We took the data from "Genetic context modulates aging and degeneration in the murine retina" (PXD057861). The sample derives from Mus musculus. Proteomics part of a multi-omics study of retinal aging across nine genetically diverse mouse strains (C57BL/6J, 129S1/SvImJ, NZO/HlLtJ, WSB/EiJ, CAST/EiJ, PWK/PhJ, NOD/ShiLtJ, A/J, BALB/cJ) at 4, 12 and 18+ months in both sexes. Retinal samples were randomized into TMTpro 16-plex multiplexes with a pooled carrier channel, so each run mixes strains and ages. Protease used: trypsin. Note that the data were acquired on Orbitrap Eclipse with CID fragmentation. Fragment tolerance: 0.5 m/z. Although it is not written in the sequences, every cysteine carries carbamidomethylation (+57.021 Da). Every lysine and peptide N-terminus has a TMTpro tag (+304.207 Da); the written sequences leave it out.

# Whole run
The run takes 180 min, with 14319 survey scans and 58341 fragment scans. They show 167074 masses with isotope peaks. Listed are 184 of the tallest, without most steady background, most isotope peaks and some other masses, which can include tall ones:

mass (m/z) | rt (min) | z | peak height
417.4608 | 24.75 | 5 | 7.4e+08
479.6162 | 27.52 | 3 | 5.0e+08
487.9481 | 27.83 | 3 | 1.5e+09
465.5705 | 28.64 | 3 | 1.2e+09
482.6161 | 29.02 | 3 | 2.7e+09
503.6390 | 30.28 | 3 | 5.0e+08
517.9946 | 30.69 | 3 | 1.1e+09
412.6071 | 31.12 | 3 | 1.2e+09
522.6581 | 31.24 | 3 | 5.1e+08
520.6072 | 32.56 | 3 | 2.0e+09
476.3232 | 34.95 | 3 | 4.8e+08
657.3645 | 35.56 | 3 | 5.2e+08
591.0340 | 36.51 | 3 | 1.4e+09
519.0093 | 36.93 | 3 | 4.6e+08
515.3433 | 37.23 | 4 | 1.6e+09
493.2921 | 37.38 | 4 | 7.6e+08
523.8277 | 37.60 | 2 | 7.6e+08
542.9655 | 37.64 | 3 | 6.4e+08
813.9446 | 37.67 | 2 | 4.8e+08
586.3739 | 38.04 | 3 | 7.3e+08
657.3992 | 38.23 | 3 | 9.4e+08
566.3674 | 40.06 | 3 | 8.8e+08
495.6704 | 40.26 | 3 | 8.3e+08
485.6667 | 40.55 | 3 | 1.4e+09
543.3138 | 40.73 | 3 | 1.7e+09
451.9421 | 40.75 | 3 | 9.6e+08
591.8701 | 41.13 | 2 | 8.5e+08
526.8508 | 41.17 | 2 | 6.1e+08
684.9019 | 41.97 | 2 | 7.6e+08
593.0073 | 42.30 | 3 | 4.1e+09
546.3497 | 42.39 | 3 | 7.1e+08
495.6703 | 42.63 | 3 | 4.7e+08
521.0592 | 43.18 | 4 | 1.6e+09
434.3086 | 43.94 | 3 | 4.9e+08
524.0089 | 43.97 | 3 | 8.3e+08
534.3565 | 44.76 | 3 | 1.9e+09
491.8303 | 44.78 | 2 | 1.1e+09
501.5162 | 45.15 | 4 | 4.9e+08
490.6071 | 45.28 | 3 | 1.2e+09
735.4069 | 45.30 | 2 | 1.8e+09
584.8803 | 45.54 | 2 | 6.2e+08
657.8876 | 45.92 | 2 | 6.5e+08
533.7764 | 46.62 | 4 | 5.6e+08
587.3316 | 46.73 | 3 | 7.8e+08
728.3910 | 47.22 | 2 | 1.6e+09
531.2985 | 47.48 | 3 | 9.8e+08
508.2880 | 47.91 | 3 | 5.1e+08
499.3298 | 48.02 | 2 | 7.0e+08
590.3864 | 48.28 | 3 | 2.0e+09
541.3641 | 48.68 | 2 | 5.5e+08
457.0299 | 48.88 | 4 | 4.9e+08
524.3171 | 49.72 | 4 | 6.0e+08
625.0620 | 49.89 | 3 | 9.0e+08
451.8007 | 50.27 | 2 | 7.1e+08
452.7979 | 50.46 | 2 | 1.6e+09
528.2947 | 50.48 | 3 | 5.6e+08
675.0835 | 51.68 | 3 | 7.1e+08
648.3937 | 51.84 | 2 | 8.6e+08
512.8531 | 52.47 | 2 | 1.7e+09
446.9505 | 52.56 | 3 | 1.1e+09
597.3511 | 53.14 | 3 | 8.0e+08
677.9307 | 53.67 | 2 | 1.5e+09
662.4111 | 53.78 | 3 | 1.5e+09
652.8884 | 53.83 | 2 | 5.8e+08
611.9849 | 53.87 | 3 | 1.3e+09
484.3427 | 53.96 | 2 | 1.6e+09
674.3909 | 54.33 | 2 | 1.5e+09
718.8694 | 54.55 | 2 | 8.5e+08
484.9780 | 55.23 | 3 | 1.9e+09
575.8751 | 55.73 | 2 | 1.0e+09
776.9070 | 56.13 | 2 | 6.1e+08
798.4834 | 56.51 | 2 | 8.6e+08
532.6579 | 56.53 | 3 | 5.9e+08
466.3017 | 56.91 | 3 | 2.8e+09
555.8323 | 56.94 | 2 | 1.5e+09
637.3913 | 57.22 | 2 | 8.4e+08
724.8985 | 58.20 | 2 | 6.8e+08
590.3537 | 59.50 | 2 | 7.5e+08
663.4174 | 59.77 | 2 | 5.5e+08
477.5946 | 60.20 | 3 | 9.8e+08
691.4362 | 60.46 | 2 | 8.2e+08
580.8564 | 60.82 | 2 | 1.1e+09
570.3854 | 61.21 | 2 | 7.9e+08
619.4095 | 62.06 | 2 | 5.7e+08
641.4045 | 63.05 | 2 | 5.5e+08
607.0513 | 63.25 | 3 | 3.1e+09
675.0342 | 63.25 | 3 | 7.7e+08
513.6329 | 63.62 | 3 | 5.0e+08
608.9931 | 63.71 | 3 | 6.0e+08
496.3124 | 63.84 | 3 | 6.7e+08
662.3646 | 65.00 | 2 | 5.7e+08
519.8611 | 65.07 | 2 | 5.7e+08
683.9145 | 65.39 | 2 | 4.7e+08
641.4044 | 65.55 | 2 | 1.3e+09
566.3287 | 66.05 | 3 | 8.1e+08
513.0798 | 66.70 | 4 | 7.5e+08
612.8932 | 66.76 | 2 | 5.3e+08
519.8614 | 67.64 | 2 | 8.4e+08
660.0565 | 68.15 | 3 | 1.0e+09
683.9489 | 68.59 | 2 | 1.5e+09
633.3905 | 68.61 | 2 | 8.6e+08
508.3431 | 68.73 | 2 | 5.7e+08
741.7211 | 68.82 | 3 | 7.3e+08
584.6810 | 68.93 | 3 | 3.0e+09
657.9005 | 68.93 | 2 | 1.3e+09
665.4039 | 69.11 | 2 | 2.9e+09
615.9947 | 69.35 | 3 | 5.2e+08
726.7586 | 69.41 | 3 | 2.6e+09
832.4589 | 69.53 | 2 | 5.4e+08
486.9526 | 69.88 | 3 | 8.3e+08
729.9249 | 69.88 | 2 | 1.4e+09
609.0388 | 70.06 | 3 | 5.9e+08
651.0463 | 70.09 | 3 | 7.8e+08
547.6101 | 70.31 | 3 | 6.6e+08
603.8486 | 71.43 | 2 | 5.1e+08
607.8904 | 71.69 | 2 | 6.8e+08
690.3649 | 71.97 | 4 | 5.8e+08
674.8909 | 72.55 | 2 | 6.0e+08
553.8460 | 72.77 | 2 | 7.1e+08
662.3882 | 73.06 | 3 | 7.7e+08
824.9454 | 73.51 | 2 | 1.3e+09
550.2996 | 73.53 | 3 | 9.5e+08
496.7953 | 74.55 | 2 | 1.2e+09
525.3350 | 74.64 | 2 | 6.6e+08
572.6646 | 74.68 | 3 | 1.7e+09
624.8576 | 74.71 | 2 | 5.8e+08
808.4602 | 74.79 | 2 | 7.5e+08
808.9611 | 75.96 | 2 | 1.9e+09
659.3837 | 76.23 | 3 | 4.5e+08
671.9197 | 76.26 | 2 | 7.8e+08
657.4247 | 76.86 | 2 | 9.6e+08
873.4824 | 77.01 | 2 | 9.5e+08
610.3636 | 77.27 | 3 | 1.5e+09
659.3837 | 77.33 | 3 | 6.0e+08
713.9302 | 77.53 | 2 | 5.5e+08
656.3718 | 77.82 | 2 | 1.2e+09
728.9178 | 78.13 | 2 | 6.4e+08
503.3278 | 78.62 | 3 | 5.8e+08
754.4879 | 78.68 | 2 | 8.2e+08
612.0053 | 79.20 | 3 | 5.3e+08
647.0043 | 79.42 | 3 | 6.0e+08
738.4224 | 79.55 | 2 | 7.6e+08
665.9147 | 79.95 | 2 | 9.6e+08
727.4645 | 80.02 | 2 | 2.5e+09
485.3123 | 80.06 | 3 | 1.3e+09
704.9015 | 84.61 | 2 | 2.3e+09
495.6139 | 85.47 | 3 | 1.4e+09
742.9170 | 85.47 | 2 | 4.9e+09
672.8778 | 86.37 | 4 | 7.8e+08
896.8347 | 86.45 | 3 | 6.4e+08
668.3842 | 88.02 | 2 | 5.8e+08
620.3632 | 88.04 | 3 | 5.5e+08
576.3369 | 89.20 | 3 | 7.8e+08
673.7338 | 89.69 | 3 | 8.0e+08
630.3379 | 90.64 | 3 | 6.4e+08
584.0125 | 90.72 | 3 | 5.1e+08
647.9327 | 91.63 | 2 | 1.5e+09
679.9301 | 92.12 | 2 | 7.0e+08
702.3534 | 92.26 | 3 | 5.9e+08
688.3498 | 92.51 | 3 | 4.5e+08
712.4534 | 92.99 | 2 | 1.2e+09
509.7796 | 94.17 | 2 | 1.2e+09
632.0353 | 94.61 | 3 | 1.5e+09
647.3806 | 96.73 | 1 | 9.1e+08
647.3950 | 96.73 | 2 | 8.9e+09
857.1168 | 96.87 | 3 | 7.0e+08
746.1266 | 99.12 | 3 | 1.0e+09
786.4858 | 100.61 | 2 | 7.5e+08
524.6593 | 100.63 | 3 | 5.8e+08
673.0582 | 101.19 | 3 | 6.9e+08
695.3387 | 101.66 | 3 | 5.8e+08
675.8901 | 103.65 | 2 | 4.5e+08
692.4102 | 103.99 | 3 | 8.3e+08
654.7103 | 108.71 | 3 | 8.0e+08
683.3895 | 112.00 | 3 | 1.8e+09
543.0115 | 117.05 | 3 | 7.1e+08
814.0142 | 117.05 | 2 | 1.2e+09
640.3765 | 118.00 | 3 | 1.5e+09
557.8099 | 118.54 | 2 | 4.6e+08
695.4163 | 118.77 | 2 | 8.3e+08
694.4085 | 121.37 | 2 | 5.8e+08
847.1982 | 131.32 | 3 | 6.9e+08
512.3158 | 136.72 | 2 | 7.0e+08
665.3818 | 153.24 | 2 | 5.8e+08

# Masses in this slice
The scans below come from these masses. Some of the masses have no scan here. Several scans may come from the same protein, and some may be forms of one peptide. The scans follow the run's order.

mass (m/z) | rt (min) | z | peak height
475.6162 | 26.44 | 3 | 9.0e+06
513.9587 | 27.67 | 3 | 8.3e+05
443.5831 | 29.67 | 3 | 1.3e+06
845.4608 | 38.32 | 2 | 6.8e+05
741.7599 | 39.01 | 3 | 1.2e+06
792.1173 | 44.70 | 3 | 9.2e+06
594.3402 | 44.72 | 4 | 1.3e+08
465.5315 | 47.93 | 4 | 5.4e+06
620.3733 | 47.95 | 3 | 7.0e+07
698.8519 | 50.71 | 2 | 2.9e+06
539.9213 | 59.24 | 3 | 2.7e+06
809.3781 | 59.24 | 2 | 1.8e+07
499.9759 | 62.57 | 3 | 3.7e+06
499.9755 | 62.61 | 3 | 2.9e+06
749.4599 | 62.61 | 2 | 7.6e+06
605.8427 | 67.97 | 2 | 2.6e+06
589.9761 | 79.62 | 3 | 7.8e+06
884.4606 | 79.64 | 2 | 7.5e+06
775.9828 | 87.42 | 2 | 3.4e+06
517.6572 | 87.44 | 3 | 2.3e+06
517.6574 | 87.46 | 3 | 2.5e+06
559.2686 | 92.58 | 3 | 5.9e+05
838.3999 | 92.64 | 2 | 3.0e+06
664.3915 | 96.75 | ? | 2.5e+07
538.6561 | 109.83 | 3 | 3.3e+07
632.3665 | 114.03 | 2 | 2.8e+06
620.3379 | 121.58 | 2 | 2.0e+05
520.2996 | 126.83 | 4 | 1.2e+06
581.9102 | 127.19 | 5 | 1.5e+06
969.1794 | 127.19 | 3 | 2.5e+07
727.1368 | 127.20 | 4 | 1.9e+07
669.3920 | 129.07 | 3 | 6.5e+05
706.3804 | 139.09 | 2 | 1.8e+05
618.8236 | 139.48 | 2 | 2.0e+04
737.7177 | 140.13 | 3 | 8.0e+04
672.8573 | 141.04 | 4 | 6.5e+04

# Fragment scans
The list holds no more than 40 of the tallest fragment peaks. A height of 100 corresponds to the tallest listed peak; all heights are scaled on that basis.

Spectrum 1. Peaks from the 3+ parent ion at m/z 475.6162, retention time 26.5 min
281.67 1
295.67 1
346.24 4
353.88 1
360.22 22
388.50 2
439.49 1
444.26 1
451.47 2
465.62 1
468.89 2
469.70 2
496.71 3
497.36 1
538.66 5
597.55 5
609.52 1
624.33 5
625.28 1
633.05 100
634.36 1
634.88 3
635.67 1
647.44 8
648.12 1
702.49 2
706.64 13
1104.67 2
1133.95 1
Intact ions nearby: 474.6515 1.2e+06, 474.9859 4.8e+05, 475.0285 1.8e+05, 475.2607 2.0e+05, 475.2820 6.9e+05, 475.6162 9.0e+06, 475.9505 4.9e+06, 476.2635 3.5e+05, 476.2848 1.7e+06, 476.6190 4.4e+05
Likeliest peptide: REEPASK
Assignment confidence: firm
Could also be: -
Source protein: Lupus La protein homolog (Ssb, P32067) (or a close relative)
Matched peaks: 360.22 (b3(2+)) | 451.47 (y1) | 469.70 (p-H2O(3+)) | 538.66 (y2) | 702.49 (b3-NH3) | 706.64 (y4)

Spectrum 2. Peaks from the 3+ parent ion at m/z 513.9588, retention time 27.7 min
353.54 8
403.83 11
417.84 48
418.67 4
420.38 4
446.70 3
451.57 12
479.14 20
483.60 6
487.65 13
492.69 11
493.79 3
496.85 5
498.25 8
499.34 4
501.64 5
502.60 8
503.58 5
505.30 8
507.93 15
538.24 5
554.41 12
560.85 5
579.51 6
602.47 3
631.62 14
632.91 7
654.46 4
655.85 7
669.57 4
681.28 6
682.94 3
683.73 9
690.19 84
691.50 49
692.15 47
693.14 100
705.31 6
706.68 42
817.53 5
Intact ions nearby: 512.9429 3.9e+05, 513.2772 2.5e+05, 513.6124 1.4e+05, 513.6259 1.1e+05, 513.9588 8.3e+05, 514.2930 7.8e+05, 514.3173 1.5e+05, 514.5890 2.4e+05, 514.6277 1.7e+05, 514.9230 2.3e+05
Against scan 1, this peptide measures about 115.03 Da heavier. Shared peaks include that scan's y1 and y4. Moved by the same mass, divided by the ion's charge: that scan's b3(2+) to 417.84 (b4(2+) here).
Likeliest peptide: DREEPASK
Assignment confidence: good
Could also be: -
Source protein: Lupus La protein homolog (Ssb, P32067)
Matched peaks: 353.54 (b3(2+)) | 417.84 (b4(2+)) | 420.38 (b1) | 451.57 (y1) | 706.68 (y4)

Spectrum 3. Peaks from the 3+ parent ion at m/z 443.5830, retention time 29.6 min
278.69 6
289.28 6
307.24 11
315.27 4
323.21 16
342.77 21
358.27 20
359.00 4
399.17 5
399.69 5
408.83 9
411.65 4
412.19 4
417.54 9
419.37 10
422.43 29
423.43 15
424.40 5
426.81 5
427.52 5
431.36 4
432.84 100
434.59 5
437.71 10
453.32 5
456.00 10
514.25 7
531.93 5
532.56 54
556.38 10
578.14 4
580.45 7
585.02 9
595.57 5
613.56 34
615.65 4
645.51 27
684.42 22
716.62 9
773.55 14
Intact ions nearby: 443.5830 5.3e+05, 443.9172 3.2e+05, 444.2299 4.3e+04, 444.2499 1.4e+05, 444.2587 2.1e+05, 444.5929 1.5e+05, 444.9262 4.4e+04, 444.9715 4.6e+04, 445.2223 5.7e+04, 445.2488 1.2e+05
Likeliest peptide: RAIAGDEHR
Assignment confidence: good
Could also be: -
Source protein: Serine/threonine-protein phosphatase 5 (Ppp5c, Q60676)
Matched peaks: 278.69 (y4(2+)) | 307.24 (y5(2+)) | 342.77 (y6(2+)) | 359.00 (b4(2+)) | 437.71 (p-H2O(3+)) | 532.56 (b2) | 556.38 (y4) | 578.14 (b8(2+)) | 613.56 (y5) | 645.51 (b3) | 684.42 (y6) | 716.62 (b4) | 773.55 (b5)

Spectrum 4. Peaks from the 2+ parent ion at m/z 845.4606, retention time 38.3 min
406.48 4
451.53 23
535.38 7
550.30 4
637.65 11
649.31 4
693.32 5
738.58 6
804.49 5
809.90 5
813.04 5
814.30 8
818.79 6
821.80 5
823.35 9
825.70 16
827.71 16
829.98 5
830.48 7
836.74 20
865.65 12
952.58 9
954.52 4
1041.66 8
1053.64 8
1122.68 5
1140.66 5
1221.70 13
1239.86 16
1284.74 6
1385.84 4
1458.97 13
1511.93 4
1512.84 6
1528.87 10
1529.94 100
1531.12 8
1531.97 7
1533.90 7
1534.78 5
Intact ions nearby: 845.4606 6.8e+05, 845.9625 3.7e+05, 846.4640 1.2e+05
Likeliest peptide: TENSESTSVK
Assignment confidence: firm
Could also be: -
Source protein: Thymocyte nuclear protein 1 (Thyn1, Q91YJ3)
Matched peaks: 406.48 (b1) | 451.53 (y1) | 535.38 (b2) | 550.30 (y2) | 637.65 (y3) | 649.31 (b3) | 738.58 (y4) | 825.70 (y5) | 836.74 (p-H2O(2+)) | 865.65 (b5) | 952.58 (b6) | 954.52 (y6) | 1041.66 (y7) | 1053.64 (b7) | 1122.68 (b8-H2O) | 1140.66 (b8) | 1221.70 (b9-H2O) | 1239.86 (b9) | 1284.74 (y9)

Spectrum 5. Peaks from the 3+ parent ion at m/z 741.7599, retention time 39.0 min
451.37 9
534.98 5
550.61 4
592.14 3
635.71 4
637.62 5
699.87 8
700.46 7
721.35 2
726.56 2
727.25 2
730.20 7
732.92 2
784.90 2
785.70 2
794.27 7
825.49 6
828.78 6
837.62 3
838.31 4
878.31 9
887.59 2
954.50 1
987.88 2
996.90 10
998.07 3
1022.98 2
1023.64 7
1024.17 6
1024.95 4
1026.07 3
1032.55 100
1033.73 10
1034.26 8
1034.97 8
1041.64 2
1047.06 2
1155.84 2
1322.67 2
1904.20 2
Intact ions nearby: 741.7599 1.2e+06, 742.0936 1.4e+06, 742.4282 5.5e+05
Relative to scan 4, the neutral mass is about 533.35 Da heavier. Shared peaks include scan 4's y1, y2, y3, y5, y6 and y7.
Likeliest peptide: TKTENSESTSVK
Assignment confidence: firm
Could also be: -
Source protein: Thymocyte nuclear protein 1 (Thyn1, Q91YJ3)
Matched peaks: 451.37 (y1) | 534.98 (b4(2+)) | 550.61 (y2) | 592.14 (b5(2+)) | 635.71 (b6(2+)) | 637.62 (y3) | 699.87 (b7(2+)) | 721.35 (y4-NH3) | 794.27 (b9(2+)) | 825.49 (y5) | 837.62 (b10(2+)) | 878.31 (b11-H2O(2+)) | 954.50 (y6) | 1023.64 (y7-H2O) | 1041.64 (y7) | 1155.84 (y8)

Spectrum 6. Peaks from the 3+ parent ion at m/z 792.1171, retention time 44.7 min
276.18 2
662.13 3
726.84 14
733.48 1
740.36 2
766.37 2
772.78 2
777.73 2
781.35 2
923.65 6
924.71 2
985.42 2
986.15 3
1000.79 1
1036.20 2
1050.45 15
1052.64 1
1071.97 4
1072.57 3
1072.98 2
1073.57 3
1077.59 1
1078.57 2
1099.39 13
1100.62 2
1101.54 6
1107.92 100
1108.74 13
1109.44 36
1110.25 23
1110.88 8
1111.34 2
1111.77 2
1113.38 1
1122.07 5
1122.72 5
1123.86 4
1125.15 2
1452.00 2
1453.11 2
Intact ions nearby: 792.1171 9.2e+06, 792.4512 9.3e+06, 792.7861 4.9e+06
Likeliest peptide: AKDELNEKEETR
Assignment confidence: good
Could also be: -
Source protein: Retinaldehyde-binding protein 1 (Rlbp1, Q9Z275)
Matched peaks: 276.18 (y2) | 662.13 (y8(2+)) | 726.84 (y9(2+)) | 923.65 (b3) | 924.71 (b3 13C) | 1050.45 (b10(2+)) | 1052.64 (b4) | 1078.57 (y6-NH3) | 1452.00 (y9) | 1453.11 (y9 13C)

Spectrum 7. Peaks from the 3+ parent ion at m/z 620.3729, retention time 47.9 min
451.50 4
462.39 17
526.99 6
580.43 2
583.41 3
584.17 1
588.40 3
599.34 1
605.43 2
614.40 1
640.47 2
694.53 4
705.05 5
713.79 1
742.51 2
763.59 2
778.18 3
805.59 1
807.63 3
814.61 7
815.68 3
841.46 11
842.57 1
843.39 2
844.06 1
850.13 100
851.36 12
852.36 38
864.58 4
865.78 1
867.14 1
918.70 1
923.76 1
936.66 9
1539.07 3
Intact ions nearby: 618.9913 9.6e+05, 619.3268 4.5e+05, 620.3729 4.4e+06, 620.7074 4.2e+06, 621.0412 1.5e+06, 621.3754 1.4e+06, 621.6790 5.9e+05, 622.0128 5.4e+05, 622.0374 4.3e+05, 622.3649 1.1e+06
Likeliest peptide: AKDELNEK
Assignment confidence: firm
Could also be: -
Source protein: Retinaldehyde-binding protein 1 (Rlbp1, Q9Z275)
Matched peaks: 451.50 (y1) | 462.39 (b3(2+)) | 580.43 (y2) | 583.41 (b5(2+)) | 640.47 (b6(2+)) | 694.53 (y3) | 705.05 (b7(2+)) | 742.51 (y7(2+)) | 807.63 (y4) | 923.76 (b3) | 936.66 (y5)

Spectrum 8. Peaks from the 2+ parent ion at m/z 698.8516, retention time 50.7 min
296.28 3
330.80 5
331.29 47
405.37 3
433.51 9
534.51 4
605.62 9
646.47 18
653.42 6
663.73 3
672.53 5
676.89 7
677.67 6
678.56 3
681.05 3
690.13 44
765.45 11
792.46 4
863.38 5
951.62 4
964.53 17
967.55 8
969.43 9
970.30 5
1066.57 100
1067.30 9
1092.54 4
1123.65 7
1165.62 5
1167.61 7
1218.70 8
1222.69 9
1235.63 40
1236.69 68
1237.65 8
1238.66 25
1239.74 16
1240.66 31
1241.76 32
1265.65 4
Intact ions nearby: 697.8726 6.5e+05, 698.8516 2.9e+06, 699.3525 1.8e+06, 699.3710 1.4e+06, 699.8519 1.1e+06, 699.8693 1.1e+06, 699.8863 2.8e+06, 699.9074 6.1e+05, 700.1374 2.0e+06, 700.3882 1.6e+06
Likeliest peptide: QTACWDGVR
Assignment confidence: firm
Could also be: -
Source protein: Thymocyte nuclear protein 1 (Thyn1, Q91YJ3)
Matched peaks: 331.29 (y3) | 405.37 (a1) | 433.51 (b1) | 534.51 (b2) | 605.62 (b3) | 690.13 (p-H2O(2+)) | 765.45 (b4) | 792.46 (y6) | 863.38 (y7) | 951.62 (b5) | 964.53 (y8) | 1066.57 (b6) | 1123.65 (b7) | 1222.69 (b8)

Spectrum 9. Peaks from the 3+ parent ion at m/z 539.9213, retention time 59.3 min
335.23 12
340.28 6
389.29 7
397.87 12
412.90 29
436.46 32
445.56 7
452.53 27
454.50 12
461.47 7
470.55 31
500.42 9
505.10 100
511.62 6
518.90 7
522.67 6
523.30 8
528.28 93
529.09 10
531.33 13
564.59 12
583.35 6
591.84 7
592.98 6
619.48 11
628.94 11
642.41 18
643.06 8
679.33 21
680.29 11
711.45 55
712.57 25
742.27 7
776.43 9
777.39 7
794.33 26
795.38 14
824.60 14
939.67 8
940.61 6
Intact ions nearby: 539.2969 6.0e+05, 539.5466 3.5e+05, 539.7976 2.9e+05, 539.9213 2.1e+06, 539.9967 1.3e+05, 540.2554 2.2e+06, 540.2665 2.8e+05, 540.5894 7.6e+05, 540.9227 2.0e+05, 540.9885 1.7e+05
Likeliest peptide: FSGDLDDQTCR
Assignment confidence: firm
Could also be: -
Source protein: Lupus La protein homolog (Ssb, P32067)
Matched peaks: 335.23 (y2) | 340.28 (y5(2+)) | 397.87 (y6(2+)) | 412.90 (b5(2+)) | 436.46 (y3) | 452.53 (b1) | 454.50 (y7(2+)) | 461.47 (b6-H2O(2+)) | 470.55 (b6(2+)) | 518.90 (b7-H2O(2+)) | 531.33 (y9-H2O(2+)) | 564.59 (y4) | 591.84 (b8(2+)) | 642.41 (b9(2+)) | 679.33 (y5) | 680.29 (y5 13C) | 711.45 (b4) | 712.57 (b4 13C) | 794.33 (y6) | 795.38 (y6 13C) | 824.60 (b5) | 939.67 (b6) | 940.61 (b6 13C)

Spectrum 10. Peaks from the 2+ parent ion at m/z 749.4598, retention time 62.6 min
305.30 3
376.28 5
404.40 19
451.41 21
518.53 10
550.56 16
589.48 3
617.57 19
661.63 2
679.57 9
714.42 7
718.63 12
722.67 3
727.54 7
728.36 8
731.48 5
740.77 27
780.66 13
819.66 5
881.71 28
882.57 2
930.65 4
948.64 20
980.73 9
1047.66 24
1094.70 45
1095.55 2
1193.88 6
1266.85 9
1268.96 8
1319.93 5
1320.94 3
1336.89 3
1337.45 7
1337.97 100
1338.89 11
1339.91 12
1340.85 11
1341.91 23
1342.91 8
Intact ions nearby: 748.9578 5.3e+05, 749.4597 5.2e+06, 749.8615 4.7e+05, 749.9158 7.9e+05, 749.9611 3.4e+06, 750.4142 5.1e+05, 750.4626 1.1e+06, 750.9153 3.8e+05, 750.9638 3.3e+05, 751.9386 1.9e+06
Likeliest peptide: VNVTTEVK
Assignment confidence: firm
Could also be: -
Source protein: Elongation factor 1-alpha 1 (Eef1a1, P10126)
Matched peaks: 376.28 (a1) | 404.40 (b1) | 451.41 (y1) | 518.53 (b2) | 550.56 (y2) | 589.48 (a3) | 617.57 (b3) | 661.63 (y3-H2O) | 679.57 (y3) | 718.63 (b4) | 740.77 (p-H2O(2+)) | 780.66 (y4) | 819.66 (b5) | 881.71 (y5) | 882.57 (y5 13C) | 930.65 (b6-H2O) | 948.64 (b6) | 980.73 (y6) | 1047.66 (b7) | 1094.70 (y7) | 1095.55 (y7 13C)

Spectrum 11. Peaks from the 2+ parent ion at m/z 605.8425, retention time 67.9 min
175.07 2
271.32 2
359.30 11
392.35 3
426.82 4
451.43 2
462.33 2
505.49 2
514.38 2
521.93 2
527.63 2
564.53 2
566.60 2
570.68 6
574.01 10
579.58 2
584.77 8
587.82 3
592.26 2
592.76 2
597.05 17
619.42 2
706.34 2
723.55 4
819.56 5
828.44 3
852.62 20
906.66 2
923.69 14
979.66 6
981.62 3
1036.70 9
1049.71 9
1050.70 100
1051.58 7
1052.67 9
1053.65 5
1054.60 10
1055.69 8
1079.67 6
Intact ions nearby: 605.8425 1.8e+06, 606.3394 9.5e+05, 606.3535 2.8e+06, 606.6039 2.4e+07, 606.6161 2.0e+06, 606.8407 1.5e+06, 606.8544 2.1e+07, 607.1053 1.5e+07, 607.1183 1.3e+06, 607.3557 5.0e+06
Likeliest peptide: SLSMEALR
Assignment confidence: firm
Could also be: -
Source protein: Retinaldehyde-binding protein 1 (Rlbp1, Q9Z275)
Matched peaks: 271.32 (y2-NH3) | 359.30 (y3) | 392.35 (b1) | 505.49 (b2) | 564.53 (a3) | 597.05 (p-H2O(2+)) | 723.55 (b4) | 819.56 (y7) | 852.62 (b5) | 923.69 (b6) | 1036.70 (b7)

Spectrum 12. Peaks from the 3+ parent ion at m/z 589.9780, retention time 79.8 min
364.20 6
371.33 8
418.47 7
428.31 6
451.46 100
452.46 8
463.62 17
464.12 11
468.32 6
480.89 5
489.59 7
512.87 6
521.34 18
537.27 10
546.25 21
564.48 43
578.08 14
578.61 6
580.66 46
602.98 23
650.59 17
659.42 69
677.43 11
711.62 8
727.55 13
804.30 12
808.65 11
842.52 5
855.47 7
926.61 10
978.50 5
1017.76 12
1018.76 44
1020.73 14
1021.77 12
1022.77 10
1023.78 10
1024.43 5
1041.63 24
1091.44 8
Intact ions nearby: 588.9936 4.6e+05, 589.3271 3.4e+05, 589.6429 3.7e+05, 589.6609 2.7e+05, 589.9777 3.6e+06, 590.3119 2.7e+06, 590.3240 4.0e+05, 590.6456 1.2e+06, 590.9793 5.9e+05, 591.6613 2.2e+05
Likeliest peptide: LCYNADFEK
Assignment confidence: firm
Could also be: -
Source protein: Glutathione S-transferase Mu 7 (Gstm7, Q80W21)
Matched peaks: 371.33 (b3(2+)) | 418.47 (b1) | 428.31 (b4(2+)) | 451.46 (y1) | 452.46 (y1 13C) | 464.12 (b5(2+)) | 521.34 (b6(2+)) | 578.61 (b2) | 580.66 (y2) | 650.59 (b8-H2O(2+)) | 659.42 (b8(2+)) | 727.55 (y3) | 842.52 (y4) | 855.47 (b4) | 926.61 (b5) | 1041.63 (b6)

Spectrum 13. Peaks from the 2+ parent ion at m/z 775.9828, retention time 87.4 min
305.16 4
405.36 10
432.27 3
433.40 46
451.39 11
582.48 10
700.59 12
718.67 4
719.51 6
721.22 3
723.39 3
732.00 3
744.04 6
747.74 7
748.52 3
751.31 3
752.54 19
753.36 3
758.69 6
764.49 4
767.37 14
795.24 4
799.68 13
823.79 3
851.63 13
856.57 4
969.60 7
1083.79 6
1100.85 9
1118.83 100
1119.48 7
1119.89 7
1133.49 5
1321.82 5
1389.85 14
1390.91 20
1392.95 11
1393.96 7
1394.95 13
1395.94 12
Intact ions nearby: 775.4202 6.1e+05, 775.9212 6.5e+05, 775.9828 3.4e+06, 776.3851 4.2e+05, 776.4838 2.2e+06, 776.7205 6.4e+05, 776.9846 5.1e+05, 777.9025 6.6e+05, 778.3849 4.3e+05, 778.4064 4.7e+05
Likeliest peptide: QPGIVGLMK
Assignment confidence: firm
Could also be: -
Source protein: Thymocyte nuclear protein 1 (Thyn1, Q91YJ3)
Matched peaks: 405.36 (a1) | 433.40 (b1) | 451.39 (y1) | 582.48 (y2) | 700.59 (b4) | 752.54 (y4) | 753.36 (y4 13C) | 767.37 (p-H2O(2+)) | 799.68 (b5) | 851.63 (y5) | 856.57 (b6) | 969.60 (b7) | 1083.79 (b8-NH3) | 1100.85 (b8) | 1118.83 (y8)

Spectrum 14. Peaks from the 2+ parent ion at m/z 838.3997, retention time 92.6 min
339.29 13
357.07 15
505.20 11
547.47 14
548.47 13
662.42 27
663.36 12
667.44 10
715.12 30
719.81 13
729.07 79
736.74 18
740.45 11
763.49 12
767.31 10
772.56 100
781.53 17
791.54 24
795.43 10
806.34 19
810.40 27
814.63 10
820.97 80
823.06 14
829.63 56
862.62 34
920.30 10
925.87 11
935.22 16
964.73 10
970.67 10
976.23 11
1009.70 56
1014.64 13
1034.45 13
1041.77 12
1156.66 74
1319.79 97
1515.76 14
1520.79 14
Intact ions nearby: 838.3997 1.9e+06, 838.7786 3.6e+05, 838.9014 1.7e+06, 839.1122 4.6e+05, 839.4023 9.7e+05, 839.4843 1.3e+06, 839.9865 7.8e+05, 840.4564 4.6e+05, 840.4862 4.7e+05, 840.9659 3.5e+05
Likeliest peptide: LEDEAFFYHSN
Assignment confidence: firm
Could also be: -
Source protein: Thymocyte nuclear protein 1 (Thyn1, Q91YJ3)
Matched peaks: 339.29 (y3-H2O) | 357.07 (y3) | 547.47 (b2) | 662.42 (b3) | 663.36 (b3 13C) | 667.44 (y5) | 729.07 (b9(2+)) | 763.49 (a4) | 772.56 (b10(2+)) | 791.54 (b4) | 814.63 (y6) | 829.63 (p-H2O(2+)) | 862.62 (b5) | 1009.70 (b6) | 1014.64 (y8) | 1156.66 (b7) | 1319.79 (b8)

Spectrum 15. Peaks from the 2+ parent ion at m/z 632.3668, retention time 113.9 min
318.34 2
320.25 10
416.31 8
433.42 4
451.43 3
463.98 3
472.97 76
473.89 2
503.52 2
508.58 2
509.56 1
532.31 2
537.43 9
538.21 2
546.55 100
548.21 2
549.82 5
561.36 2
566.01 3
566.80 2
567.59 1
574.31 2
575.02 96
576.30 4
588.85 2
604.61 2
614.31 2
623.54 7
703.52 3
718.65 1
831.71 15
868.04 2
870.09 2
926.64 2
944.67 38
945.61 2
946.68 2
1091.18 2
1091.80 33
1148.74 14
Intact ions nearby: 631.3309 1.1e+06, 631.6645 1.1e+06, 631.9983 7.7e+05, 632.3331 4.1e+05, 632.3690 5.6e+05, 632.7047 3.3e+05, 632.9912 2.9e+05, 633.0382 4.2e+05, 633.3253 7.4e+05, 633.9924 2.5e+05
Likeliest peptide: VVAEQLFGP
Assignment confidence: firm
Could also be: -
Source protein: Retinaldehyde-binding protein 1 (Rlbp1, Q9Z275)
Matched peaks: 320.25 (y3) | 416.31 (y4-NH3 or b5(2+)) | 433.42 (y4) | 503.52 (b2) | 546.55 (a3) | 561.36 (y5) | 623.54 (p-H2O(2+)) | 703.52 (b4) | 831.71 (b5) | 926.64 (b6-H2O) | 944.67 (b6) | 945.61 (b6 13C) | 1091.80 (b7) | 1148.74 (b8)

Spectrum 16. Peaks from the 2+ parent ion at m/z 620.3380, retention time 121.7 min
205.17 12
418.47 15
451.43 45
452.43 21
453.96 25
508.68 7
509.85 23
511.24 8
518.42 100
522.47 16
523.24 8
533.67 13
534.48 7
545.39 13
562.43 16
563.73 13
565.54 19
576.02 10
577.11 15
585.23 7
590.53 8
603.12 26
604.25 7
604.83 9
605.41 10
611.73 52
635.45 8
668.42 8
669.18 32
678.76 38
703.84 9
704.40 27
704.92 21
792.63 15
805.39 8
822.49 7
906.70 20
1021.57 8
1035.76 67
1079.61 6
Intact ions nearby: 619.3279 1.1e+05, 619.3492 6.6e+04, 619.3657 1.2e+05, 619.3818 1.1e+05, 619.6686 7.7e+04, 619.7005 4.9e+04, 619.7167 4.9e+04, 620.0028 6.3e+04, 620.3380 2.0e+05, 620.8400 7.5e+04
Likeliest peptide: IFINNEW
Assignment confidence: firm
Could also be: -
Source protein: Aldehyde dehydrogenase 1A1 (Aldh1a1, P24549) (or a close relative)
Matched peaks: 205.17 (y1) | 418.47 (b1) | 545.39 (y4-NH3) | 562.43 (y4) | 565.54 (b2) | 611.73 (p-H2O(2+)) | 678.76 (b3) | 792.63 (b4) | 822.49 (y6) | 906.70 (b5) | 1035.76 (b6)

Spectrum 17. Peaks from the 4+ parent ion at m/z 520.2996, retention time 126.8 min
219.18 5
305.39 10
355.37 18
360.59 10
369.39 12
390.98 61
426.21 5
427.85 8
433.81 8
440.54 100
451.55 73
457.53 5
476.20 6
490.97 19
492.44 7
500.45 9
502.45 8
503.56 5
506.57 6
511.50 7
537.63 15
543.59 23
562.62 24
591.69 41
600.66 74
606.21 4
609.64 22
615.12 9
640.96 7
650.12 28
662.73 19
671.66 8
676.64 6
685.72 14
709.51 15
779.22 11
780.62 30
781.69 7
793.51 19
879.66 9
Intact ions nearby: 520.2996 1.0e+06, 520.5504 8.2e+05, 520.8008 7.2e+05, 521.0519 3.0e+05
Likeliest peptide: GSIFAVFDSIQSAK
Assignment confidence: firm
Could also be: -
Source protein: Lupus La protein homolog (Ssb, P32067)
Matched peaks: 305.39 (y3(2+)) | 369.39 (y4(2+)) | 390.98 (b5(2+)) | 426.21 (y5(2+)) | 440.54 (b6(2+)) | 451.55 (y1) | 562.62 (b3) | 591.69 (y8-H2O(2+) or y3-H2O) | 600.66 (y8(2+)) | 606.21 (b9-H2O(2+)) | 609.64 (y3) | 615.12 (b9(2+)) | 640.96 (y9-H2O(2+)) | 650.12 (y9(2+)) | 662.73 (b10-H2O(2+)) | 671.66 (b10(2+)) | 676.64 (y10-H2O(2+)) | 685.72 (y10(2+)) | 709.51 (b4) | 779.22 (b12(2+)) | 780.62 (b5) | 781.69 (b5 13C) | 879.66 (b6)

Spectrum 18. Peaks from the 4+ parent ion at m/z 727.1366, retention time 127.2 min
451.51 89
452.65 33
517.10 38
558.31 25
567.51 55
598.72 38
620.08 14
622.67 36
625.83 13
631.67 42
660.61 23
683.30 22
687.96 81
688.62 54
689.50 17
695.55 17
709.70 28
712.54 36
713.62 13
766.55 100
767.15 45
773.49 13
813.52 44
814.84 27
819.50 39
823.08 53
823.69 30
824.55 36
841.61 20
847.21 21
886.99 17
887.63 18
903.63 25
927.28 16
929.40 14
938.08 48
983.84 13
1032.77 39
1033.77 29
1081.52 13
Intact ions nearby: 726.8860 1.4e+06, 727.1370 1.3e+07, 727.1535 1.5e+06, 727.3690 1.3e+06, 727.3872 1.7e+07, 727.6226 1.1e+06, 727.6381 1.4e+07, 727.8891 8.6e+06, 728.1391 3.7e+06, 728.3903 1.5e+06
Likeliest peptide: LLENEETQINGFCIVENFK
Assignment confidence: firm
Could also be: -
Source protein: Retinaldehyde-binding protein 1 (Rlbp1, Q9Z275)
Matched peaks: 451.51 (y1) | 452.65 (y1 13C) | 598.72 (y2) | 660.61 (b3) | 687.96 (b9(2+)) | 695.55 (y3-NH3) | 709.70 (y9(2+)) | 712.54 (y3) | 713.62 (y3 13C) | 766.55 (y10(2+)) | 773.49 (b11(2+)) | 823.08 (y11(2+)) | 841.61 (y4) | 847.21 (b12(2+)) | 886.99 (y12(2+)) | 903.63 (b5) | 927.28 (b13(2+)) | 983.84 (b14(2+)) | 1032.77 (b6) | 1033.77 (b6 13C)

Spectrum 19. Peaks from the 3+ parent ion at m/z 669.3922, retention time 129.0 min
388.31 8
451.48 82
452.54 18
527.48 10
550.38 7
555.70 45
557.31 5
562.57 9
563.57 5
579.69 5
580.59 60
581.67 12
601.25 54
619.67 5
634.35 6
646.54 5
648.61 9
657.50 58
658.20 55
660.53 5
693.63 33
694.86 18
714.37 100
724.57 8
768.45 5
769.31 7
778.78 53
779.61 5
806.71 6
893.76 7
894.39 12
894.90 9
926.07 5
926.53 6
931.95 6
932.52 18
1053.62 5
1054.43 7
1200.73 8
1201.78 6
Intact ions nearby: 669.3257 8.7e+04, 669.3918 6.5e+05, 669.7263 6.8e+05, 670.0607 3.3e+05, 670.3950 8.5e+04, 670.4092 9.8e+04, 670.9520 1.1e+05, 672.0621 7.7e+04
Likeliest peptide: ILQAYCFILEK
Assignment confidence: firm
Could also be: -
Source protein: Retinaldehyde-binding protein 1 (Rlbp1, Q9Z275)
Matched peaks: 451.48 (y1) | 452.54 (y1 13C) | 527.48 (b6(2+)) | 562.57 (y2-H2O) | 580.59 (y2) | 581.67 (y2 13C) | 601.25 (b7(2+)) | 648.61 (b8-H2O(2+)) | 657.50 (b8(2+)) | 693.63 (y3) | 714.37 (b9(2+)) | 778.78 (b10(2+)) | 806.71 (y4) | 893.76 (b5) | 1053.62 (b6) | 1200.73 (b7) | 1201.78 (b7 13C)

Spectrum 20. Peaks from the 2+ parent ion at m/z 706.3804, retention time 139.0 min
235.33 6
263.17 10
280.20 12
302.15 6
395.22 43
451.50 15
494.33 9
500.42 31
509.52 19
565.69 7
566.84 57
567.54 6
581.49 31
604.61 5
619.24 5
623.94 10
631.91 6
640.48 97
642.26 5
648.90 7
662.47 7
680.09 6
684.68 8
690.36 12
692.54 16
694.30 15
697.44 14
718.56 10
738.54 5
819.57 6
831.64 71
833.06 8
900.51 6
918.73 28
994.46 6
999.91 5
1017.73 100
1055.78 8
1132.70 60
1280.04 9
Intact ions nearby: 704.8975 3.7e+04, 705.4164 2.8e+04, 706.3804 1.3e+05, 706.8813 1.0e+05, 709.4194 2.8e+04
Likeliest peptide: LNWLSVDFN
Assignment confidence: firm
Could also be: -
Source protein: Prostaglandin E synthase 3 (Ptges3, Q9R0Q7)
Matched peaks: 263.17 (y2-NH3) | 280.20 (y2) | 395.22 (y3) | 494.33 (y4) | 581.49 (y5) | 694.30 (y6) | 697.44 (p-H2O(2+)) | 718.56 (b3) | 831.64 (b4) | 900.51 (b5-H2O) | 918.73 (b5) | 994.46 (y8) | 1017.73 (b6) | 1132.70 (b7)

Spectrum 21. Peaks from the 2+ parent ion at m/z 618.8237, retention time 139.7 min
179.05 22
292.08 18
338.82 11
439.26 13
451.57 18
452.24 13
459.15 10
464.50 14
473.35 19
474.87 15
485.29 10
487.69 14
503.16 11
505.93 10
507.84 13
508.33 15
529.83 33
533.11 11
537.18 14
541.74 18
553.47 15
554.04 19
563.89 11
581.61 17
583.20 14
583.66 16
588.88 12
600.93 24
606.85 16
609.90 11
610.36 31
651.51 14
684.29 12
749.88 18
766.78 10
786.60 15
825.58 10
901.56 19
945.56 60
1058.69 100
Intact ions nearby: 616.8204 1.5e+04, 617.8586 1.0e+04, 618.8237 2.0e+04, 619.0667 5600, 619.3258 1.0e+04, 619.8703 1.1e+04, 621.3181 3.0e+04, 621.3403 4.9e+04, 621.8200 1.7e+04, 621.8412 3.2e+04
Likeliest peptide: FAQFFLC
Assignment confidence: good
Could also be: -
Source protein: Insulin-degrading enzyme (Ide, Q9JHR7)
Matched peaks: 179.05 (y1) | 292.08 (y2) | 439.26 (y3) | 452.24 (b1) | 609.90 (p-H2O(2+)) | 651.51 (b3) | 945.56 (b5) | 1058.69 (b6)

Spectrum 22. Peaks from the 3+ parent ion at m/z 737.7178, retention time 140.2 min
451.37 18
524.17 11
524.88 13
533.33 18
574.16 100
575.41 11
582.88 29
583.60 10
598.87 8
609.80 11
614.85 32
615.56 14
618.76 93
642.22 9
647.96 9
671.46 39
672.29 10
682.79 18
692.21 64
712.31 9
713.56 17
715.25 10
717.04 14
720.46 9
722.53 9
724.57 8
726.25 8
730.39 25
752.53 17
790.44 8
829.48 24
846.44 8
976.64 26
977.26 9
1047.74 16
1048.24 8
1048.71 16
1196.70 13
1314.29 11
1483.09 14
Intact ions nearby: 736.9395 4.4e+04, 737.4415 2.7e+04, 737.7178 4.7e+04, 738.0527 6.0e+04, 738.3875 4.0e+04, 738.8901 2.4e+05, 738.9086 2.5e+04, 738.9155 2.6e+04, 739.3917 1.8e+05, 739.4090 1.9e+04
Likeliest peptide: IGYNPDTVAFVPISGWNG
Assignment confidence: good
Could also be: -
Source protein: Elongation factor 1-alpha 1 (Eef1a1, P10126)
Matched peaks: 618.76 (b9(2+)) | 692.21 (b10(2+)) | 724.57 (a4) | 730.39 (y7) | 752.53 (b4) | 829.48 (y8) | 846.44 (b13(2+)) | 976.64 (y9) | 1047.74 (y10 or b7-H2O) | 1048.71 (b7-NH3)

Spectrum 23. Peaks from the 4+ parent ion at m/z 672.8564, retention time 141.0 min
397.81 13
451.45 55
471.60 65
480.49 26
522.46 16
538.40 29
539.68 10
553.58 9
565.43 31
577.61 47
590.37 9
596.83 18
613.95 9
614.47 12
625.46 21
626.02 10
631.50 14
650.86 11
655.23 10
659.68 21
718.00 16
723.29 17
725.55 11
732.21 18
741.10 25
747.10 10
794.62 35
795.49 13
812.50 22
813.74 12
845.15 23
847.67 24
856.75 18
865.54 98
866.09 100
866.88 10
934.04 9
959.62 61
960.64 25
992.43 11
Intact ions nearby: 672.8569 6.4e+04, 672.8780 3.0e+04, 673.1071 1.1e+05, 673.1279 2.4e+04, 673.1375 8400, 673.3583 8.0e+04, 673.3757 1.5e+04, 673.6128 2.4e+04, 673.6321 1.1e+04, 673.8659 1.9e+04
Likeliest peptide: YAGESFPGIYDALFDISSK
Assignment confidence: firm
Could also be: -
Source protein: Glutamate carboxypeptidase 2 (Folh1, O35409)
Matched peaks: 451.45 (y1) | 538.40 (y2) | 613.95 (b9(2+)) | 625.46 (y3) | 725.55 (b4) | 732.21 (y10(2+)) | 812.50 (b5) | 845.15 (b13(2+)) | 865.54 (y13(2+)) | 959.62 (b6) | 960.64 (b6 13C)

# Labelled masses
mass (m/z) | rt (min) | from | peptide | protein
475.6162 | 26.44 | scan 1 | REEPASK | Ssb (or a close relative)
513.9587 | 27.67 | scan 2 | DREEPASK | Ssb
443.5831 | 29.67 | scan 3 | RAIAGDEHR | Ppp5c
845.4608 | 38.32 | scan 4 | TENSESTSVK | Thyn1
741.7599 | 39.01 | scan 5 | TKTENSESTSVK | Thyn1
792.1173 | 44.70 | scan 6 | AKDELNEKEETR | Rlbp1
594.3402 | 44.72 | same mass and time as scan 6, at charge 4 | AKDELNEKEETR | Rlbp1
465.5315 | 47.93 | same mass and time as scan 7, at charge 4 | AKDELNEK | Rlbp1
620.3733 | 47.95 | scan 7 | AKDELNEK | Rlbp1
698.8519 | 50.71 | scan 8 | QTACWDGVR | Thyn1
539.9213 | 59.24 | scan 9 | FSGDLDDQTCR | Ssb
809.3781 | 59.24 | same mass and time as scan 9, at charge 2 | FSGDLDDQTCR | Ssb
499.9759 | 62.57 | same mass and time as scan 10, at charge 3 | VNVTTEVK | Eef1a1
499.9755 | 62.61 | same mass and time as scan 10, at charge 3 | VNVTTEVK | Eef1a1
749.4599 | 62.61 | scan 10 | VNVTTEVK | Eef1a1
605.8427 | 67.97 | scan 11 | SLSMEALR | Rlbp1
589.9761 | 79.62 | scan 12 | LCYNADFEK | Gstm7
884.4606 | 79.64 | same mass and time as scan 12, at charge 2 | LCYNADFEK | Gstm7
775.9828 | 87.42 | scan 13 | QPGIVGLMK | Thyn1
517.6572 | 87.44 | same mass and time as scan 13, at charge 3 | QPGIVGLMK | Thyn1
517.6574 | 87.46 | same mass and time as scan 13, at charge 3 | QPGIVGLMK | Thyn1
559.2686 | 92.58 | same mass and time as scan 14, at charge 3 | LEDEAFFYHSN | Thyn1
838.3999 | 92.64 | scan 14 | LEDEAFFYHSN | Thyn1
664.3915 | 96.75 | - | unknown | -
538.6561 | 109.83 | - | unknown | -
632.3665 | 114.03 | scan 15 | VVAEQLFGP | Rlbp1
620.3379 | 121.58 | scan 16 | IFINNEW | Aldh1a1 (or a close relative)
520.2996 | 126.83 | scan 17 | GSIFAVFDSIQSAK | Ssb
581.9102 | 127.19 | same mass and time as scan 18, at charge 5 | LLENEETQINGFCIVENFK | Rlbp1
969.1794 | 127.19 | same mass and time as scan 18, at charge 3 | LLENEETQINGFCIVENFK | Rlbp1
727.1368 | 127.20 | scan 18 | LLENEETQINGFCIVENFK | Rlbp1
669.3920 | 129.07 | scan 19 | ILQAYCFILEK | Rlbp1
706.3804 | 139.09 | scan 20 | LNWLSVDFN | Ptges3
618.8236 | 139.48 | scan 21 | FAQFFLC | Ide
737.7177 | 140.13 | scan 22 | IGYNPDTVAFVPISGWNG | Eef1a1
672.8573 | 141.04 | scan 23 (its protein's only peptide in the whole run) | YAGESFPGIYDALFDISSK | Folh1 (rests on one peptide)

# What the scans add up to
- Scans 1, 2, 9 and 17: 4 peptides of Lupus La protein homolog (Ssb, P32067). These scans cover residues 152-165, 235-245 and 397-404 of its 415 residues. 1 of the peptides could also come from a close relative.
- Scans 4, 5, 8, 13 and 14: 5 peptides of Thymocyte nuclear protein 1 (Thyn1, Q91YJ3). These scans cover residues 24-35, 87-95, 108-118 and 121-129 of its 226 residues.
- Scans 6, 7, 11, 15, 18 and 19: 6 peptides of Retinaldehyde-binding protein 1 (Rlbp1, Q9Z275). These scans cover residues 48-59, 130-137, 176-205 and 300-308 of its 317 residues.
- Scans 10 and 22: 2 peptides of Elongation factor 1-alpha 1 (Eef1a1, P10126). These scans cover residues 181-198 and 283-290 of its 462 residues.